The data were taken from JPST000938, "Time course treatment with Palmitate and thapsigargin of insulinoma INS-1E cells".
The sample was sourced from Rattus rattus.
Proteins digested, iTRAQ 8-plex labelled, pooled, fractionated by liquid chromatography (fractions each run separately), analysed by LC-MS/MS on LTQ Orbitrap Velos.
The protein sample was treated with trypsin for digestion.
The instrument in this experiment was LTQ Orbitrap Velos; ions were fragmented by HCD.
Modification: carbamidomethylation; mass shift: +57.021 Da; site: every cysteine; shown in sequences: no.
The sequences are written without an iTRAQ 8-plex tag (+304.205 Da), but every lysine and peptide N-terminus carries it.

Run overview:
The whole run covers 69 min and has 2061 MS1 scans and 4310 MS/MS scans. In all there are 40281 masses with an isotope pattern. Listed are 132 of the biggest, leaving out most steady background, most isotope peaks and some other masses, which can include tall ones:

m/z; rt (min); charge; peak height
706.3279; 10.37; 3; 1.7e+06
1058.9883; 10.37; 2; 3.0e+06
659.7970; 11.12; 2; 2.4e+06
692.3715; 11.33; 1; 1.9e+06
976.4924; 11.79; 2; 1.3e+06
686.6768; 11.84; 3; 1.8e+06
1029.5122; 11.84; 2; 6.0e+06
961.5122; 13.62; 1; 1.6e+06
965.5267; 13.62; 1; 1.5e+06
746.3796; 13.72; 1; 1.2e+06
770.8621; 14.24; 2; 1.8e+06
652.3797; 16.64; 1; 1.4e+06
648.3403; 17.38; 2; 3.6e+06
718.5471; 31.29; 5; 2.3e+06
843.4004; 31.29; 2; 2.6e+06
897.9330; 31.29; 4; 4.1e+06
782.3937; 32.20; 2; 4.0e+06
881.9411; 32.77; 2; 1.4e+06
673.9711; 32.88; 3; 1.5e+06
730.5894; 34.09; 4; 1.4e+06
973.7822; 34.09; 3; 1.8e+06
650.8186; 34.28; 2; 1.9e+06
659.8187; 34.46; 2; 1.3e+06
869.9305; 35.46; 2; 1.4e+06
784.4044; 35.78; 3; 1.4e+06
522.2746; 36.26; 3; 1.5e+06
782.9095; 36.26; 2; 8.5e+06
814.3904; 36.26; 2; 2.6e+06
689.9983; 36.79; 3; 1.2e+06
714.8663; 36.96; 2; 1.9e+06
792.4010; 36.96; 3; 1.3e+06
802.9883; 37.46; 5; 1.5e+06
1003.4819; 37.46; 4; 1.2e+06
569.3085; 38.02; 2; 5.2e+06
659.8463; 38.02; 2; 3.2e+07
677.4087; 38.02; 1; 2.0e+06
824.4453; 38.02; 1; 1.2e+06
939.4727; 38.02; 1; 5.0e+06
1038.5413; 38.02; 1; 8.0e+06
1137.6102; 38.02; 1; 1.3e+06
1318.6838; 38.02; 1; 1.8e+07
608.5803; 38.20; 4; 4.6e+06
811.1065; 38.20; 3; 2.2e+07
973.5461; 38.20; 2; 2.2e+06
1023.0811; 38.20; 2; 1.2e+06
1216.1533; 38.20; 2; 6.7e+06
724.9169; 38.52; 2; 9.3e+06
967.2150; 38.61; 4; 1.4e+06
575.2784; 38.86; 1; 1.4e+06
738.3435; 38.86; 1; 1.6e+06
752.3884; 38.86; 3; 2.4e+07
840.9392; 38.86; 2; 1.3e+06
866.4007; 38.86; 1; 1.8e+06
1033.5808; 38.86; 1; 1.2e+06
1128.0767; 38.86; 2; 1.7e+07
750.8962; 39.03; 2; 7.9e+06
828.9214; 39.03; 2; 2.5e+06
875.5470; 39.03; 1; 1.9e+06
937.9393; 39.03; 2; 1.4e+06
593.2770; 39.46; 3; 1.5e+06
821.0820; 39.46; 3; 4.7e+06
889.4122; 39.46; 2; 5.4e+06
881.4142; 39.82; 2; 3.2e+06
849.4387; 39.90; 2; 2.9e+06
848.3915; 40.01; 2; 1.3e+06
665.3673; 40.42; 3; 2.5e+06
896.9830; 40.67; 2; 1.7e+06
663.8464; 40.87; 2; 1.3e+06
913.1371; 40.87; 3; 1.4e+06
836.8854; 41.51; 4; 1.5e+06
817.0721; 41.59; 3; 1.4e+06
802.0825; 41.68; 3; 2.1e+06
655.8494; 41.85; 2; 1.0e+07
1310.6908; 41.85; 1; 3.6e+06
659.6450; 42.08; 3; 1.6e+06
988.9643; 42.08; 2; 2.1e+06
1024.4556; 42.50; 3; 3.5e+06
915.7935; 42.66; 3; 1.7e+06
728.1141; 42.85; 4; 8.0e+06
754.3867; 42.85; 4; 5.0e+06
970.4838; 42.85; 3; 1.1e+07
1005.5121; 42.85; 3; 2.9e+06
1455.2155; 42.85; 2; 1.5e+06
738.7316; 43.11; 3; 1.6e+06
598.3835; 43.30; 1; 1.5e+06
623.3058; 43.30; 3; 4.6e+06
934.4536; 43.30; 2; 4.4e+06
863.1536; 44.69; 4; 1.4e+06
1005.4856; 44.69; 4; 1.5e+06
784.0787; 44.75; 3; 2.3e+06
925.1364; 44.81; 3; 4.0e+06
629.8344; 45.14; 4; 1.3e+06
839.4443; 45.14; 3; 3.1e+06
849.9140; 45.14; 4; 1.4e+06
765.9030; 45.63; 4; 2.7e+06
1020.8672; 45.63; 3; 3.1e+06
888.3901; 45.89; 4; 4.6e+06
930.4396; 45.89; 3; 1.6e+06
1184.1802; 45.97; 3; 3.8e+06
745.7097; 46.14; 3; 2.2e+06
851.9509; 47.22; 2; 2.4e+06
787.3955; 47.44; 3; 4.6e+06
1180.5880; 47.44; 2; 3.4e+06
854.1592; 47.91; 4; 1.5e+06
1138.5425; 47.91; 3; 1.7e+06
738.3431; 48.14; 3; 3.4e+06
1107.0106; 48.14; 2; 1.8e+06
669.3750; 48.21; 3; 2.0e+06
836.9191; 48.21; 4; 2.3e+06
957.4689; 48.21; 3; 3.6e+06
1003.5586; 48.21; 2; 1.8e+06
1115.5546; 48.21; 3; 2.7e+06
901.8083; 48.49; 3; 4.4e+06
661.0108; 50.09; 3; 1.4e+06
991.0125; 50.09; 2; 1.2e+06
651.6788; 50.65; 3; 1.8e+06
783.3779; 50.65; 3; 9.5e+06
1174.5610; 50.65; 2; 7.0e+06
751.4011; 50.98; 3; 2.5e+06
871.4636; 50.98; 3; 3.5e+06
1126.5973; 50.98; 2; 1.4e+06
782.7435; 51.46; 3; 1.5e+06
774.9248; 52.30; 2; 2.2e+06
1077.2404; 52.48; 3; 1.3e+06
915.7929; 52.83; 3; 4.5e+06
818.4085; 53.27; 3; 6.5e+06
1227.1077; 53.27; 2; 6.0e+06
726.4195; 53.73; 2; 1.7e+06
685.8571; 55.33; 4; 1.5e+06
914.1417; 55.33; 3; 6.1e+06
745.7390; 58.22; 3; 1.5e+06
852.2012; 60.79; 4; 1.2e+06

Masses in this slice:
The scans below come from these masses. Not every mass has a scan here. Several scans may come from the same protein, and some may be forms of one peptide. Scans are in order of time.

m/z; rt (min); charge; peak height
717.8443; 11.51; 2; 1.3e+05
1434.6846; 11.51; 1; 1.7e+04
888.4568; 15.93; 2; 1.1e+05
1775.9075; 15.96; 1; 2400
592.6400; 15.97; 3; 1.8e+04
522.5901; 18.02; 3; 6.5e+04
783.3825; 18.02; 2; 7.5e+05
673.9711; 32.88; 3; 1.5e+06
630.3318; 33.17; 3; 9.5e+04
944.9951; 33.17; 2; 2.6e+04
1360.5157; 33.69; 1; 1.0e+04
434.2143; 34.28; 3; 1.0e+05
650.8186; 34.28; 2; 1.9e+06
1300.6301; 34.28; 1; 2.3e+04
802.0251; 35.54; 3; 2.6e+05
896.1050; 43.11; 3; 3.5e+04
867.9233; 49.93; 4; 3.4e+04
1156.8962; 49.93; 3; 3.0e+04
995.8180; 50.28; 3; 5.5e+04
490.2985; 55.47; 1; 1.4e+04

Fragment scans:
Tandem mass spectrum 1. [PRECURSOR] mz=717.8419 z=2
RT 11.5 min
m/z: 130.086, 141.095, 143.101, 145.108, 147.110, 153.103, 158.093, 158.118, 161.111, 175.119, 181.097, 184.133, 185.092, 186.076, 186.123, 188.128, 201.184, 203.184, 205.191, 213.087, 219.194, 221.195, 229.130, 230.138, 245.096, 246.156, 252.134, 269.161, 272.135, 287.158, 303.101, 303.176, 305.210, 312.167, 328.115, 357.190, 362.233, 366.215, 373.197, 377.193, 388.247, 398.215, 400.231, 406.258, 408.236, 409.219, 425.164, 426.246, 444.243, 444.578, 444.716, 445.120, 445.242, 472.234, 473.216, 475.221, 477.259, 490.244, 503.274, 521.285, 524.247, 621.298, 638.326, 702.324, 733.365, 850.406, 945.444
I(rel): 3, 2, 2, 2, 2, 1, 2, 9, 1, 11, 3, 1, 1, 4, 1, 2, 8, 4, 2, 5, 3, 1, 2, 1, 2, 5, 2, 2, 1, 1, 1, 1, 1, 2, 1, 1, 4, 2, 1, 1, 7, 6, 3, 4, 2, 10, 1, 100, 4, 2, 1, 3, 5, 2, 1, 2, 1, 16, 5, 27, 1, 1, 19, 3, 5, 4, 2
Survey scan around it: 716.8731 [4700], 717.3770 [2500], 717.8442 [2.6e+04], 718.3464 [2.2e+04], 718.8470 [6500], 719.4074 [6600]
Peak identities:
ion	m/z
y_1 +R	175.119
y_2 +A	246.156
y_4 +PM(ox)	490.244
y_6 +PD	702.324
b_1 +T	406.258
b_2 +D	521.285
b_4 +PD	733.365
b_6 +PD	945.444
y_1-NH3	158.093
y_2-NH3	229.130
y_4-CH4SO	426.246
y_4-H2O	472.234
y_4-NH3	473.216
y_6-CH4SO	638.326
y_8-CH4SO	850.406
b_2-H2O	503.274
int(DPD)	328.115
int(DPDP)	425.164
intact tag	305.210
Candidate: TDPDPDPM(ox)AR 0.85

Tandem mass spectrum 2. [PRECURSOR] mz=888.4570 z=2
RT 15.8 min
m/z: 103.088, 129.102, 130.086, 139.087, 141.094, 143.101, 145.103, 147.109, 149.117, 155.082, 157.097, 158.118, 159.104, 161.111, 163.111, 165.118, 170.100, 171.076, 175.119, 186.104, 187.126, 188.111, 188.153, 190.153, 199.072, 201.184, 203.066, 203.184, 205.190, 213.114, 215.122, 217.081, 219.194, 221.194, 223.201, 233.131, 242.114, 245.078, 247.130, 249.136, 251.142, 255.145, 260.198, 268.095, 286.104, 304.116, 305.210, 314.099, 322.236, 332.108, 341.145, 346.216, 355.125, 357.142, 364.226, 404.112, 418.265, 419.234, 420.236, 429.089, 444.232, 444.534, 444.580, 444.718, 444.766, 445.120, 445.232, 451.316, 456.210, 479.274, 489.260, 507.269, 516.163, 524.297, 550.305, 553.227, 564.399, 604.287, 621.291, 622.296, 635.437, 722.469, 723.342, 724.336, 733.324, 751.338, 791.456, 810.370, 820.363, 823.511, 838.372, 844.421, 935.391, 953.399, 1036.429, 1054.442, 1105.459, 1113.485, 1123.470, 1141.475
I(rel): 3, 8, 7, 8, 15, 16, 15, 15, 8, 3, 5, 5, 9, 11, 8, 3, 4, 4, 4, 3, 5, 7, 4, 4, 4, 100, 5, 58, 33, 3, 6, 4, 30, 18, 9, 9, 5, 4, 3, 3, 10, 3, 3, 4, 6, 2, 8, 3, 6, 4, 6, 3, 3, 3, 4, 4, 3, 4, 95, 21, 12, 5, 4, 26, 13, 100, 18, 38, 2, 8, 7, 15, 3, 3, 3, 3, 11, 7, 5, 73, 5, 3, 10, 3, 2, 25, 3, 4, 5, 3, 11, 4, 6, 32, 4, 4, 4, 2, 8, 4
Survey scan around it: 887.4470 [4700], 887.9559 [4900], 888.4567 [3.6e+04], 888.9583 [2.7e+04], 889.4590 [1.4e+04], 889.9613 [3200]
Peak identities:
ion	m/z
y_1 +K	451.316
y_2 +L	564.399
y_3 +A	635.437
y_4 +S	722.469
y_5 +T	823.511
b_1 +D	420.236
b_2 +S	507.269
b_3 +D	622.296
b_4 +E	751.338
b_5 +S	838.372
b_6 +D	953.399
b_7 +T	1054.442
b_8 +S	1141.475
b_2-H2O	489.260
b_3-H2O	604.287
b_4-H2O	733.324
b_5-H2O	820.363
b_6-H2O	935.391
b_7-H2O	1036.429
b_8-H2O	1123.470
a_2	479.274
a_4	723.342
a_5	810.370
a_8	1113.485
int(SDT-H2O)	286.104
int(SDT)	304.116
int(SDE-H2O)	314.099
int(SDE)	332.108
intact tag	305.210
a_4 iso1	724.336
Candidate: DSDESDTSALK 0.99

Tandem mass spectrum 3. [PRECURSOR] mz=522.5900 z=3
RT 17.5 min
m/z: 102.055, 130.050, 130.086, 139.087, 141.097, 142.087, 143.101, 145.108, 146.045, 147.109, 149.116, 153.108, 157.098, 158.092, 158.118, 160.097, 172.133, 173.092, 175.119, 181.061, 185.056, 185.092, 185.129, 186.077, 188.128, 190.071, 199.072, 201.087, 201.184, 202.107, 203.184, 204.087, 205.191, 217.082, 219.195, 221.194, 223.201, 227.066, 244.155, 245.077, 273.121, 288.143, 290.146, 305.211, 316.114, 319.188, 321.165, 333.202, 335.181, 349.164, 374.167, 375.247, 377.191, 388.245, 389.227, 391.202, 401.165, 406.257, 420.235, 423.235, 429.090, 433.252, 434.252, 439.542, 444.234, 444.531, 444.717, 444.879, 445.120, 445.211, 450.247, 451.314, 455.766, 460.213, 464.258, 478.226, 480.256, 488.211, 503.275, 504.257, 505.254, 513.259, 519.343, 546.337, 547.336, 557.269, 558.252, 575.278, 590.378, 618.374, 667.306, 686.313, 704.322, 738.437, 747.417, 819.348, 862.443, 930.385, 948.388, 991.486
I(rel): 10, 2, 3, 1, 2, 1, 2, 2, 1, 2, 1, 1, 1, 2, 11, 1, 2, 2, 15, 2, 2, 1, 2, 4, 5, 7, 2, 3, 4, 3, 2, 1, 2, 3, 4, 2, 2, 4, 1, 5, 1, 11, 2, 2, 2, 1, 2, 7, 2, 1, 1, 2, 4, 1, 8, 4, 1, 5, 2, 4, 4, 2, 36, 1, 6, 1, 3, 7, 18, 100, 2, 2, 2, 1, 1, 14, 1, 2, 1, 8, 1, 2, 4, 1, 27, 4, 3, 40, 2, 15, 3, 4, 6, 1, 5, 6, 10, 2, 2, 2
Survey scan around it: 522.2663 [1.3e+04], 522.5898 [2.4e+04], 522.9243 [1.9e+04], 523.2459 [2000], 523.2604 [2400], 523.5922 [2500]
Peak identities:
ion	m/z
y_1 +R	175.119
y_2 +D	290.146
y_4 +ST	478.226
y_5 +P	575.278
y_5²⁺	288.143
y_6 +E	704.322
y_7 +D	819.348
y_8 +E	948.388
b_1 +E	434.252
b_2 +L	547.336
b_3 +A	618.374
b_4 +E	747.417
b_5 +D	862.443
b_6 +E	991.486
y_1-NH3	158.092
y_2-NH3	273.121
y_3-NH3	374.167
y_4-H2O	460.213
y_5-H2O	557.269
y_5-NH3	558.252
y_6-H2O	686.313
y_7-H2O²⁺	401.165
y_8-H2O	930.385
a_1	406.257
a_2	519.343
a_3	590.378
int(PS-CO)	157.098
int(AE-CO)	173.092
int(PS)	185.092
int(LA)	185.129
int(TD-H2O)	199.072
int(AE)	201.087
int(TD)	217.082
int(ED-H2O)	227.066
int(ED)	245.077
int(AED)	316.114
imm(E)	102.055
intact tag	305.211
Candidate: ELAEDEPSTDR 0.99

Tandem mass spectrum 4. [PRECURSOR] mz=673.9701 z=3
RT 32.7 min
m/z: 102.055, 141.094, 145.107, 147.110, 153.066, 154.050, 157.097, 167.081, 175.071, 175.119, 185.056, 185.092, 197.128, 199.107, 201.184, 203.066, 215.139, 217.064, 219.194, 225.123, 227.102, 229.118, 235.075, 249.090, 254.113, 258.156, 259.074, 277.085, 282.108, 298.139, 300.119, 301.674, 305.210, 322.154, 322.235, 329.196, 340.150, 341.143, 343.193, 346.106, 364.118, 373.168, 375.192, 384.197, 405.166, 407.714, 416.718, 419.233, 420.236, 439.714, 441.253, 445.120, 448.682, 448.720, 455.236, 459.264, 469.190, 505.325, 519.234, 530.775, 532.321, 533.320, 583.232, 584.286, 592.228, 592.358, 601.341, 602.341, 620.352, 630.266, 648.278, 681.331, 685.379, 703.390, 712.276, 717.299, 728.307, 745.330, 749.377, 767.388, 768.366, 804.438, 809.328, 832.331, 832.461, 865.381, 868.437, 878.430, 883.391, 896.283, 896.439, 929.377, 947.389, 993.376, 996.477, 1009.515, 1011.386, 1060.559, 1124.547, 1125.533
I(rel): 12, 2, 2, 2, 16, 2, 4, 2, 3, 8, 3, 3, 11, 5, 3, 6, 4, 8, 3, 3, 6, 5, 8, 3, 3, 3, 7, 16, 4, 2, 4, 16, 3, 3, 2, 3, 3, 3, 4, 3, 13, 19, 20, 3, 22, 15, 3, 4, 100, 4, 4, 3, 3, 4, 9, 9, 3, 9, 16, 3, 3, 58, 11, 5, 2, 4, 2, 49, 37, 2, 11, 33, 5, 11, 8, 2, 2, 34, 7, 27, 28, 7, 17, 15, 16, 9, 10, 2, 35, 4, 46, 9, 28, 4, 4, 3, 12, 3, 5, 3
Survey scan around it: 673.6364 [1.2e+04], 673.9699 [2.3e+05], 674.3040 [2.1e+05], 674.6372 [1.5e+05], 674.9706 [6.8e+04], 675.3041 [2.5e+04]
Peak identities:
ion	m/z
y_1 +R	175.119
y_3 +M(diox)M	469.190
y_4 +N	583.232
y_5 +E	712.276
y_6 +P	809.328
y_6²⁺	405.166
y_7²⁺ +S	448.682
y_8 +D	1011.386
b_1 +D	420.236
b_2 +I	533.320
b_3 +S	620.352
b_4 +M(ox)	767.388
b_5 +E	896.439
b_6 +I	1009.515
b_7 +D	1124.547
y_8-H2O	993.376
b_3-H2O	602.341
b_4-CH4SO	703.390
b_4-H2O	749.377
b_5-H2O	878.430
b_7-CH4SO	1060.559
a_2	505.325
a_3	592.358
a_5	868.437
int(SP-CO)	157.097
int(SP-H2O)	167.081
int(DS-CO)	175.071
int(DS-H2O)	185.056
int(SP)	185.092
int(PE-CO)	199.107
int(DS)	203.066
int(SM(ox)-H2O)	217.064
int(PE)	227.102
int(ID)	229.118
int(SM(ox))	235.075
int(M(ox)E-CO)	249.090
int(M(ox)E-H2O)	259.074
int(M(ox)E)	277.085
int(DSP-H2O)	282.108
int(DSP)	300.119
int(PEN)	341.143
int(SM(ox)E-H2O)	346.106
int(SM(ox)E)	364.118
imm(E)	102.055
intact tag	305.210
b_7 iso1	1125.533
Candidate: DISM(ox)EIDSPENM(diox)MR 0.55; else DISM(ox)EIDSPENMM(diox)R 0.35
These differ only in where the modification sits.

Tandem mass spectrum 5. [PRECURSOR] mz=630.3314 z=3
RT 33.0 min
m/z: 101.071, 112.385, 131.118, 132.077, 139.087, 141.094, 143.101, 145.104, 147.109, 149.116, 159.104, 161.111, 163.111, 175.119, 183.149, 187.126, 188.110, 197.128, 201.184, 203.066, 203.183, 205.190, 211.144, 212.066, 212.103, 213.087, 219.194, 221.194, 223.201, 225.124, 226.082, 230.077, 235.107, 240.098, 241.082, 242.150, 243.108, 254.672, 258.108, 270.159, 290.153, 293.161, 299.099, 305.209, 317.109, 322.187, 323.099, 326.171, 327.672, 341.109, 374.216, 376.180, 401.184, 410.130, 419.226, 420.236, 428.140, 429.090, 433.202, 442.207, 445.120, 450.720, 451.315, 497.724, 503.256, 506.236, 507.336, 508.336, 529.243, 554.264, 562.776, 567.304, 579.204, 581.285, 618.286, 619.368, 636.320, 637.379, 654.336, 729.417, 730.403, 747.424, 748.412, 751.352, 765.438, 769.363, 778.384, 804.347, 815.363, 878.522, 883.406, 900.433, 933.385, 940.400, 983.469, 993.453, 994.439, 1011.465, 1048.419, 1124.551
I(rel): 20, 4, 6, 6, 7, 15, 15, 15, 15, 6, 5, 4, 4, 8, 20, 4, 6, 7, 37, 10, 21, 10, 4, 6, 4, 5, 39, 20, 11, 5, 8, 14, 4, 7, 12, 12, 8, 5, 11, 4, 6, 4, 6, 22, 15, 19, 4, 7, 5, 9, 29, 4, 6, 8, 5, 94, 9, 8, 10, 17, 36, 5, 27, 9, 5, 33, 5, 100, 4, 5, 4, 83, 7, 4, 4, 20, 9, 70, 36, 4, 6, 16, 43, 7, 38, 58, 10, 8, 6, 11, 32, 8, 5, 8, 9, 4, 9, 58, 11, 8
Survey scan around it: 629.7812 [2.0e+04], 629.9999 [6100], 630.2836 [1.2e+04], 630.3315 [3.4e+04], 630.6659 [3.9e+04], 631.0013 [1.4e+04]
Peak identities:
ion	m/z
y_1 +K	451.315
y_2 +G	508.336
y_2²⁺	254.672
y_3 +E	637.379
y_4 +Q	765.438
y_5 +L	878.522
b_1 +N(deam)	420.236
b_2 +F	567.304
b_3 +S	654.336
b_4 +D	769.363
b_5 +N	883.406
b_6 +Q	1011.465
b_7 +L	1124.551
y_3-H2O	619.368
y_4-H2O	747.424
y_4-NH3	748.412
y_4-H2O²⁺	374.216
b_3-H2O	636.320
b_4-H2O	751.352
b_6-H2O	993.453
b_6-NH3	994.439
a_6	983.469
int(SD)	203.066
int(DN)	230.077
int(FS)	235.107
int(QE-H2O)	240.098
int(QL)	242.150
int(NQ)	243.108
int(QE)	258.108
int(SDN-H2O)	299.099
int(SDN)	317.109
imm(Q)	101.071
intact tag	305.209
Candidate: N(deam)FSDNQLQEGK 0.99

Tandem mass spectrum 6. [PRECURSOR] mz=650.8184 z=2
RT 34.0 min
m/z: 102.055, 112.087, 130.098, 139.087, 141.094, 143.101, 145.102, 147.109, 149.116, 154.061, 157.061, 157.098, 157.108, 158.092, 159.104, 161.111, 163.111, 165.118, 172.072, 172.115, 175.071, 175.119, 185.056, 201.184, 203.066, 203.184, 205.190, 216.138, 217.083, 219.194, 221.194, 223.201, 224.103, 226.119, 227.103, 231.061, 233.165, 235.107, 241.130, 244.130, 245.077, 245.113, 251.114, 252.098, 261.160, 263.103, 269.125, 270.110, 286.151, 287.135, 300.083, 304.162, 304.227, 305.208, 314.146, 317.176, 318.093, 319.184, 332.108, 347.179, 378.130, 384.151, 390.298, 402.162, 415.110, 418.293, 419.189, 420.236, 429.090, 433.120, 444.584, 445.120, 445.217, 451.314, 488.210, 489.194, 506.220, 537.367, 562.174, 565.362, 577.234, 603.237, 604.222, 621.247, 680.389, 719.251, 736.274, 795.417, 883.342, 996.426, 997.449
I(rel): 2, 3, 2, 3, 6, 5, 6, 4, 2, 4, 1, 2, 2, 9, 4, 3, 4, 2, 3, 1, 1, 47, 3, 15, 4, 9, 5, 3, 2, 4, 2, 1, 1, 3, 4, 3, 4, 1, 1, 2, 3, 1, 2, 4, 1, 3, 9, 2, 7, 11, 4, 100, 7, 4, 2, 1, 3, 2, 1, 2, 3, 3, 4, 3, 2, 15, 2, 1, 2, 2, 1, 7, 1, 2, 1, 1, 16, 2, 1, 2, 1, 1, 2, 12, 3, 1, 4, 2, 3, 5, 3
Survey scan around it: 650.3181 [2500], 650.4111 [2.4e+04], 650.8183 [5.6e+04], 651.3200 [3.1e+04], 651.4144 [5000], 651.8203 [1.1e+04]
Peak identities:
ion	m/z
y_1 +R	175.119
y_2 +E	304.162
y_3 +D	419.189
y_4 +S	506.220
y_5 +D	621.247
y_6 +D	736.274
y_7 +F	883.342
b_1 +L	418.293
b_2 +F	565.362
b_3 +D	680.389
b_4 +D	795.417
y_1-H2O	157.108
y_1-NH3	158.092
y_2-H2O	286.151
y_2-NH3	287.135
y_3-NH3	402.162
y_4-H2O	488.210
y_4-NH3	489.194
y_5-H2O	603.237
y_5-NH3	604.222
y_6-NH3	719.251
a_1	390.298
a_2	537.367
int(DS-CO)	175.071
int(DS-H2O)	185.056
int(DS)	203.066
int(DE-CO)	217.083
int(DD)	231.061
int(FD-CO)	235.107
int(DE)	245.077
int(FD)	263.103
int(DDS-H2O)	300.083
int(DDS)	318.093
int(SDE)	332.108
int(FDD)	378.130
int(DDSD)	433.120
imm(E)	102.055
imm(R-NH3)	112.087
intact tag	305.208
Candidate: LFDDSDER 0.99

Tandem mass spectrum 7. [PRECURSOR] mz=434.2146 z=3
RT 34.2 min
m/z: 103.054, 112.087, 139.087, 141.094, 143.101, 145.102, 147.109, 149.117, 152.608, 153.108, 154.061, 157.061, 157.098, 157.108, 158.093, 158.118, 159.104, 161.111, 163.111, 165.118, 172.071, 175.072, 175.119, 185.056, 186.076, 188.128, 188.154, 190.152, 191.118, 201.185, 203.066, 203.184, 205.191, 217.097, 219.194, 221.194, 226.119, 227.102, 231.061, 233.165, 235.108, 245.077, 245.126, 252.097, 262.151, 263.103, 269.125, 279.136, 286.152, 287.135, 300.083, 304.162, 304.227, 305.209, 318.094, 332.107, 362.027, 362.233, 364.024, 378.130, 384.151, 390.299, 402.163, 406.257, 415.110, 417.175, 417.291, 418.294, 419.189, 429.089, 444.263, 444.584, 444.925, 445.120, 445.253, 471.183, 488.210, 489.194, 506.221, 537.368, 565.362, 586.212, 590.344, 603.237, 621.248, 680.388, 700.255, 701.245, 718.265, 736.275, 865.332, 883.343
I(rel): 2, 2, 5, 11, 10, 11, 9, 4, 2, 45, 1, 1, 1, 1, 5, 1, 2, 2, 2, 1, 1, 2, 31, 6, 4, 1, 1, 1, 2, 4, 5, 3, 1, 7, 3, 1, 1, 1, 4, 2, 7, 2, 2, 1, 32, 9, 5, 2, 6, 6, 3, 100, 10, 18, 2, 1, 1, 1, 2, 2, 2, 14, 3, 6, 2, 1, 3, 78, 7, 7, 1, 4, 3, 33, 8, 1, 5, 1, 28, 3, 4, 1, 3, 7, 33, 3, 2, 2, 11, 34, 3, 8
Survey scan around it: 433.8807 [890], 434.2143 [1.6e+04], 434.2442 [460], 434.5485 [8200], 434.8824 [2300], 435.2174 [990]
Same neutral mass as scan 6, in a different charge state and at about the same time. Shared peaks include scan 6's b_3, y_1, y_2, y_3, y_4, y_5, y_6 and y_7.
Peak identities:
ion	m/z
y_1 +R	175.119
y_2 +E	304.162
y_3 +D	419.189
y_4 +S	506.221
y_5 +D	621.248
y_6 +D	736.275
y_7 +F	883.343
b_1 +L	418.294
b_2 +F	565.362
b_3 +D	680.388
y_1-H2O	157.108
y_1-NH3	158.093
y_2-H2O	286.152
y_2-NH3	287.135
y_3-NH3	402.163
y_4-H2O	488.210
y_4-NH3	489.194
y_5-H2O	603.237
y_6-H2O	718.265
y_7-H2O	865.332
a_1	390.299
a_2	537.368
int(DS-CO)	175.072
int(DS-H2O)	185.056
int(DS)	203.066
int(DD)	231.061
int(FD-CO)	235.108
int(DE)	245.077
int(FD)	263.103
int(DDS-H2O)	300.083
int(DDS)	318.094
int(SDE)	332.107
int(FDD)	378.130
imm(R-NH3)	112.087
intact tag	305.209
Candidate: LFDDSDER 0.99

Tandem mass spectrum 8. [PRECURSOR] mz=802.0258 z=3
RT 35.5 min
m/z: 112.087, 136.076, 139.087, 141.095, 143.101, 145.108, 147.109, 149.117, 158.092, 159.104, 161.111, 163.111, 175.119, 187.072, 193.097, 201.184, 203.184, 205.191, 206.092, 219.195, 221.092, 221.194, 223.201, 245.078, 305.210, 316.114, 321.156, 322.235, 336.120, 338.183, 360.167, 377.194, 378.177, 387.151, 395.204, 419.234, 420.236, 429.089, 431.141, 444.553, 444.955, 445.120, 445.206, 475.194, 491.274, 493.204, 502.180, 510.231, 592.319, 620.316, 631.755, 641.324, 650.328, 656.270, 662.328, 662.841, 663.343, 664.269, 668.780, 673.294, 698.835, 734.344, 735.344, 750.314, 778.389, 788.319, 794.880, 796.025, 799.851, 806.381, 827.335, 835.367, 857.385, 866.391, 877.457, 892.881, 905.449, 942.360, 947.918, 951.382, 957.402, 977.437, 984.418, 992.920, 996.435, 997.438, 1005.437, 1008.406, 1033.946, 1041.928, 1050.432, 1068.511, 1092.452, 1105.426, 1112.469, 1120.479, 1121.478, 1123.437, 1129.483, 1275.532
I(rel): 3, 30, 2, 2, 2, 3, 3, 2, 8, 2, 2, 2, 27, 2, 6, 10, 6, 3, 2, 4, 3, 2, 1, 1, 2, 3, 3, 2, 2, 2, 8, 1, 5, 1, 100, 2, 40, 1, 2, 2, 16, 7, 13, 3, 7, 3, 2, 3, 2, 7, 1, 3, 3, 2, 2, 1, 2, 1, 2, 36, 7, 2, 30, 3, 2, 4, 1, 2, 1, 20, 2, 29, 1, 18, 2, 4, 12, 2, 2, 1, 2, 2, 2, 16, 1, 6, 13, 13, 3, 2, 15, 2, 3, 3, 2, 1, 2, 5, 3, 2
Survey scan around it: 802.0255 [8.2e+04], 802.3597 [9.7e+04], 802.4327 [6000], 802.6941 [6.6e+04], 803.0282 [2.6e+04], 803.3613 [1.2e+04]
Peak identities:
ion	m/z
y_1 +R	175.119
y_2 +Y	338.183
y_3 +G	395.204
y_4 +D	510.231
y_5 +Y	673.294
y_6 +D	788.319
y_7 +Y	951.382
y_8 +G	1008.406
y_9 +D	1123.437
y_11²⁺ +GR	668.780
y_12²⁺ +Y	750.314
y_13²⁺ +V	799.851
y_14²⁺ +A	835.367
y_15²⁺ +D	892.881
y_16²⁺ +E	957.402
y_17²⁺ +A	992.920
b_1 +D	420.236
b_2 +A	491.274
b_3 +E	620.316
b_4 +D	735.344
b_5 +A	806.381
b_6 +V	905.449
b_7 +Y	1068.511
b_9²⁺ +GR	641.324
b_10²⁺ +D	698.835
b_13²⁺ +GYD	866.391
b_14²⁺ +Y	947.918
b_15²⁺ +D	1005.437
b_16²⁺ +G	1033.946
y_1-NH3	158.092
y_2-NH3	321.156
y_3-H2O	377.194
y_3-NH3	378.177
y_4-NH3	493.204
y_5-NH3	656.270
y_9-H2O	1105.426
y_10-NH3²⁺	631.755
y_17-NH3²⁺	984.418
b_13-H2O²⁺	857.385
b_15-H2O²⁺	996.435
a_3	592.319
a_5	778.389
a_6	877.457
precursor-H2O³⁺	796.025
int(DA)	187.072
int(YG-CO)	193.097
int(YG)	221.092
int(ED)	245.078
int(AED)	316.114
int(DGY)	336.120
int(AEDA)	387.151
imm(R-NH3)	112.087
imm(Y)	136.076
intact tag	305.210
Candidate: DAEDAVYGRDGYDYDGYR 0.99

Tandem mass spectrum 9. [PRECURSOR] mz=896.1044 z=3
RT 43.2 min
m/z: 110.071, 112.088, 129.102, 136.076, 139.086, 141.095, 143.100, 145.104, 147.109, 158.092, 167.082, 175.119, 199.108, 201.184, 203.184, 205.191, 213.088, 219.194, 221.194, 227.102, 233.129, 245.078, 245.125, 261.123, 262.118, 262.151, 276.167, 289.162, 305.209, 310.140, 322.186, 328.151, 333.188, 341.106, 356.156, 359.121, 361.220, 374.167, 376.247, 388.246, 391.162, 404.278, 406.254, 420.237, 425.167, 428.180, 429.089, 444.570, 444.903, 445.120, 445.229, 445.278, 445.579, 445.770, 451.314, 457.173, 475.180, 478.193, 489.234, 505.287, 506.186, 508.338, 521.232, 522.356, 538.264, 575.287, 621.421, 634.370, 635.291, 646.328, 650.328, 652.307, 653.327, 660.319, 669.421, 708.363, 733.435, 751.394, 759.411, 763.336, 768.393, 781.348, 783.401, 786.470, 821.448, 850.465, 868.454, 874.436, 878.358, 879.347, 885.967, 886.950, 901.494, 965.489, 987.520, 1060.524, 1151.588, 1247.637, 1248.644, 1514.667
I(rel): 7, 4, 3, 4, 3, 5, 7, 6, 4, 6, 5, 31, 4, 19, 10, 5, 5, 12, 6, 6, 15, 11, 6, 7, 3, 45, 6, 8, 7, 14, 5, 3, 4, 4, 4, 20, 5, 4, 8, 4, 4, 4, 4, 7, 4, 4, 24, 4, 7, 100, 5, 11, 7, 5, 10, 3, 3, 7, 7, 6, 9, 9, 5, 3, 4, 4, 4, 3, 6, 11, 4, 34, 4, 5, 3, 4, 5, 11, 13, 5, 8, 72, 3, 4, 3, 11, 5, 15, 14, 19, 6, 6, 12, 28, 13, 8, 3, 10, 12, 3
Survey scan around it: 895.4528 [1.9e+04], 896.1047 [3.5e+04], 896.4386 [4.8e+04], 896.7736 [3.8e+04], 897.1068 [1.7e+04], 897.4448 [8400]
Peak identities:
ion	m/z
y_1 +R	175.119
y_3 +TG	333.188
y_5 +NQ	575.287
y_6 +A	646.328
y_7 +I	759.411
y_8 +D	874.436
y_9 +L	987.520
y_11 +PY	1247.637
b_1 +A	376.247
b_2 +E	505.287
b_4 +M(ox)V	751.394
b_5 +V	850.465
b_6 +D	965.489
y_1-NH3	158.092
b_5-CH4SO	786.470
b_6-CH4SO	901.494
int(PET-H2O)	310.140
int(PET)	328.151
int(PETM(ox))	475.180
int(PYLD)	489.234
imm(R-NH3)	112.088
imm(Y)	136.076
intact tag	305.209
y_11 iso1	1248.644
Candidate: AEM(ox)VVDPETM(ox)PYLDIANQTGR 0.99

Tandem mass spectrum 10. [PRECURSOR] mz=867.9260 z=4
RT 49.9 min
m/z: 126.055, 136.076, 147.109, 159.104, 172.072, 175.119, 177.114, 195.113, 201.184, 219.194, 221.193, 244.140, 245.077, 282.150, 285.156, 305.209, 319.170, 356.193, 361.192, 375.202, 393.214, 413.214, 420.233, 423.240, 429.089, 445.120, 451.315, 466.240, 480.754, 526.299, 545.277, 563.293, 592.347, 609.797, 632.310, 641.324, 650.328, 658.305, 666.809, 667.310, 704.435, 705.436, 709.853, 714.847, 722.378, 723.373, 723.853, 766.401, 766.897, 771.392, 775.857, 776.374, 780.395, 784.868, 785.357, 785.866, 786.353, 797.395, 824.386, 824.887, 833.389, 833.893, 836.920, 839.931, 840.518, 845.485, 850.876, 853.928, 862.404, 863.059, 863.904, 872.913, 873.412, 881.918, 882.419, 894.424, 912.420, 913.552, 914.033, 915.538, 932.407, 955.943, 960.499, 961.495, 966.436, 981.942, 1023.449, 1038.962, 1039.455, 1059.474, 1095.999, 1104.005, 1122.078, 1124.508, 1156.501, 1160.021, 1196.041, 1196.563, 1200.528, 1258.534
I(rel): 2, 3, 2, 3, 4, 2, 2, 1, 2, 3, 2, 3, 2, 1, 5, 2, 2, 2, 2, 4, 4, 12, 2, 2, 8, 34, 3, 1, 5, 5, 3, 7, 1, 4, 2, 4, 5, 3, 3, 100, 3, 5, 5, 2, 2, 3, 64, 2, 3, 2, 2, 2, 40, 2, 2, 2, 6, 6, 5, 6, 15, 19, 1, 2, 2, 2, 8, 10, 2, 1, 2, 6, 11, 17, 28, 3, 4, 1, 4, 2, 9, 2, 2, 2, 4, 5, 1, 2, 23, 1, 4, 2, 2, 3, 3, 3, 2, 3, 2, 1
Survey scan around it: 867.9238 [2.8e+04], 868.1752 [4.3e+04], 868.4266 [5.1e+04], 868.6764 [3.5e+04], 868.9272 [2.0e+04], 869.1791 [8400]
Peak identities:
ion	m/z
y_1 +R	175.119
y_3 +GS	319.170
y_4 +F	466.240
y_5 +P	563.293
y_5²⁺	282.150
y_6 +S	650.328
y_7 +F	797.395
y_8 +D	912.420
y_10 +DE	1156.501
y_14²⁺	784.868
y_15²⁺ +P	833.389
y_16²⁺ +P	881.918
b_5	845.485
b_5²⁺	423.240
b_6 +D	960.499
b_6²⁺	480.754
b_7²⁺ +E	545.277
b_8²⁺ +E	609.797
b_9²⁺ +D	667.310
b_10²⁺ +I	723.853
b_11²⁺ +L	780.395
b_12²⁺ +F	853.928
y_2-H2O	244.140
y_6-H2O	632.310
y_9-H2O	1023.449
y_14-H2O²⁺	775.857
y_15-H2O²⁺	824.386
y_15-NH3²⁺	824.887
y_16-H2O²⁺	872.913
y_16-NH3²⁺	873.412
b_9-H2O²⁺	658.305
b_10-H2O²⁺	714.847
b_11-H2O²⁺	771.392
int(PP)	195.113
int(DE)	245.077
int(PPPT)	393.214
intact tag	305.209
y_14²⁺ iso1	785.357
y_14²⁺ iso2	785.866
y_15²⁺ iso1	833.893
y_16²⁺ iso1	882.419
b_6 iso1	961.495
Candidate: RTPADDEEDILFPPPTLTDEDFSPFGSR 0.99

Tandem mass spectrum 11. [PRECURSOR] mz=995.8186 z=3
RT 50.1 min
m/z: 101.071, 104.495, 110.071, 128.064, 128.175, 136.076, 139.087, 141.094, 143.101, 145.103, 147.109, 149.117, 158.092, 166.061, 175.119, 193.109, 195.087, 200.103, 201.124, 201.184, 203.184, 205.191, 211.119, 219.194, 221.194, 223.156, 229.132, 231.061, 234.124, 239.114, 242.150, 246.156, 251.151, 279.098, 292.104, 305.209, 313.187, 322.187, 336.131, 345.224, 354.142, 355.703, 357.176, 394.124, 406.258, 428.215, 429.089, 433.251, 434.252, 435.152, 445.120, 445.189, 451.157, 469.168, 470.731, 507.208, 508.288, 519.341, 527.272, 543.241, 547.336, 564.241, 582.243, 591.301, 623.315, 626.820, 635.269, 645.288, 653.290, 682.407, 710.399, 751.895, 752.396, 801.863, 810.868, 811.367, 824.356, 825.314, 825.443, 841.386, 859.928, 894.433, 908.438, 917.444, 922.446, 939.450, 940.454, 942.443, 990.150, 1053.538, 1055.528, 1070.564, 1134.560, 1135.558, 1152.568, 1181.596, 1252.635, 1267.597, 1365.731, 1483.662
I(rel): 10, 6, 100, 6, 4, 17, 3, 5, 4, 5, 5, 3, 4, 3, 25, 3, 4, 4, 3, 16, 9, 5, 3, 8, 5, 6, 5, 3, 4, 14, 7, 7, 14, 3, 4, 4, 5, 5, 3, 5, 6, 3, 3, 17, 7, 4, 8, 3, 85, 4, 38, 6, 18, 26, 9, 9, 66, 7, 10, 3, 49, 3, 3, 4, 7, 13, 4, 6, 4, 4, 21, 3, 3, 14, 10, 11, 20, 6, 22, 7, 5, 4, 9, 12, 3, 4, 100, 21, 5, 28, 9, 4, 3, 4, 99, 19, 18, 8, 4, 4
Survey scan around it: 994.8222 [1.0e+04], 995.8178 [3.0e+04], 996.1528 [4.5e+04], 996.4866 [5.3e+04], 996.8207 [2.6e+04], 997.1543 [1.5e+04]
Peak identities:
ion	m/z
y_1 +R	175.119
y_2 +A	246.156
y_3 +V	345.224
y_4 +Y	508.288
y_5 +D	623.315
y_6 +W(diox)	841.386
y_7 +T	942.443
y_8 +L	1055.528
y_9 +P	1152.568
y_10 +D	1267.597
y_12 +TD	1483.662
y_13²⁺ +H	810.868
b_1 +E	434.252
b_2 +I	547.336
b_3 +Y	710.399
b_4 +D	825.443
b_5 +D	940.454
b_6 +L	1053.538
b_7 +Q	1181.596
b_8 +A	1252.635
b_9 +L	1365.731
b_10²⁺ +H	751.895
b_12²⁺ +TD	859.928
b_13²⁺ +D	917.444
y_1-NH3	158.092
y_2-NH3	229.132
y_6-NH3	824.356
y_9-H2O	1134.560
y_9-NH3	1135.558
y_13-H2O²⁺	801.863
b_5-H2O	922.446
b_13-H2O²⁺	908.438
a_1	406.258
a_2	519.341
a_3	682.407
precursor-NH3³⁺	990.150
int(QA)	200.103
int(HT-CO)	211.119
int(LH-CO)	223.156
int(DD)	231.061
int(HT)	239.114
int(LQ)	242.150
int(LH)	251.151
int(YD)	279.098
int(LQA)	313.187
int(ALH)	322.187
int(HTD-H2O)	336.131
int(HTD)	354.142
int(DLQ)	357.176
int(YDD)	394.124
int(DLQA)	428.215
int(TW(diox)D)	435.152
int(HTDD)	469.168
int(IYDD)	507.208
int(PLTW(diox)D)	645.288
imm(Q)	101.071
imm(H)	110.071
imm(Y)	136.076
intact tag	305.209
b_10²⁺ iso1	752.396
y_13²⁺ iso1	811.367
Candidate: EIYDDLQALHTDDPLTW(diox)DYVAR 0.90

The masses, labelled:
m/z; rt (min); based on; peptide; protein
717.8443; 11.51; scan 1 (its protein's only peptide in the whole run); TDPDPDPM(ox)AR; Rpusd1 (rests on one peptide)
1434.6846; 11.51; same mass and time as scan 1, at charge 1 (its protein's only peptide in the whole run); TDPDPDPM(ox)AR; Rpusd1 (rests on one peptide)
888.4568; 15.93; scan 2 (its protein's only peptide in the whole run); DSDESDTSALK; Dock11 (rests on one peptide)
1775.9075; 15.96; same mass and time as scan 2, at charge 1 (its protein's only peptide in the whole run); DSDESDTSALK; Dock11 (rests on one peptide)
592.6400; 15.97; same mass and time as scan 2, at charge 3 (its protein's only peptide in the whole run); DSDESDTSALK; Dock11 (rests on one peptide)
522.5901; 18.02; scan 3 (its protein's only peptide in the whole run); ELAEDEPSTDR; Hdgfl2 (rests on one peptide)
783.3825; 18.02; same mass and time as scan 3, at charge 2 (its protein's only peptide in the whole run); ELAEDEPSTDR; Hdgfl2 (rests on one peptide)
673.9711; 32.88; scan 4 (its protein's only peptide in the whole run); DISM(ox)EIDSPENM(diox)MR (site uncertain); Ccdc6 (rests on one peptide)
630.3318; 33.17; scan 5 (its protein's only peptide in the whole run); N(deam)FSDNQLQEGK; Tagln2 (rests on one peptide)
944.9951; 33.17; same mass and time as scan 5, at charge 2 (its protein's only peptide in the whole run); N(deam)FSDNQLQEGK; Tagln2 (rests on one peptide)
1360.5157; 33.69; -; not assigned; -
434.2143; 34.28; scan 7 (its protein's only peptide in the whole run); LFDDSDER; Htatsf1 (rests on one peptide)
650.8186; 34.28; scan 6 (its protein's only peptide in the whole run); LFDDSDER; Htatsf1 (rests on one peptide)
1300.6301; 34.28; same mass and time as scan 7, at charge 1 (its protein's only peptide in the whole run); LFDDSDER; Htatsf1 (rests on one peptide)
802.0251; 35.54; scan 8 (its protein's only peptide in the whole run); DAEDAVYGRDGYDYDGYR; Srsf1 (rests on one peptide)
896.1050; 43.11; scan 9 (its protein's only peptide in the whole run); AEM(ox)VVDPETM(ox)PYLDIANQTGR; Nub1 (rests on one peptide)
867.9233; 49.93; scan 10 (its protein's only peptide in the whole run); RTPADDEEDILFPPPTLTDEDFSPFGSR; Washc2 (rests on one peptide)
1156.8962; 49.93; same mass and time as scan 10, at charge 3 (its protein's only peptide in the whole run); RTPADDEEDILFPPPTLTDEDFSPFGSR; Washc2 (rests on one peptide)
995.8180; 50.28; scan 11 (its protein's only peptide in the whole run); EIYDDLQALHTDDPLTW(diox)DYVAR; Utp6 (rests on one peptide)
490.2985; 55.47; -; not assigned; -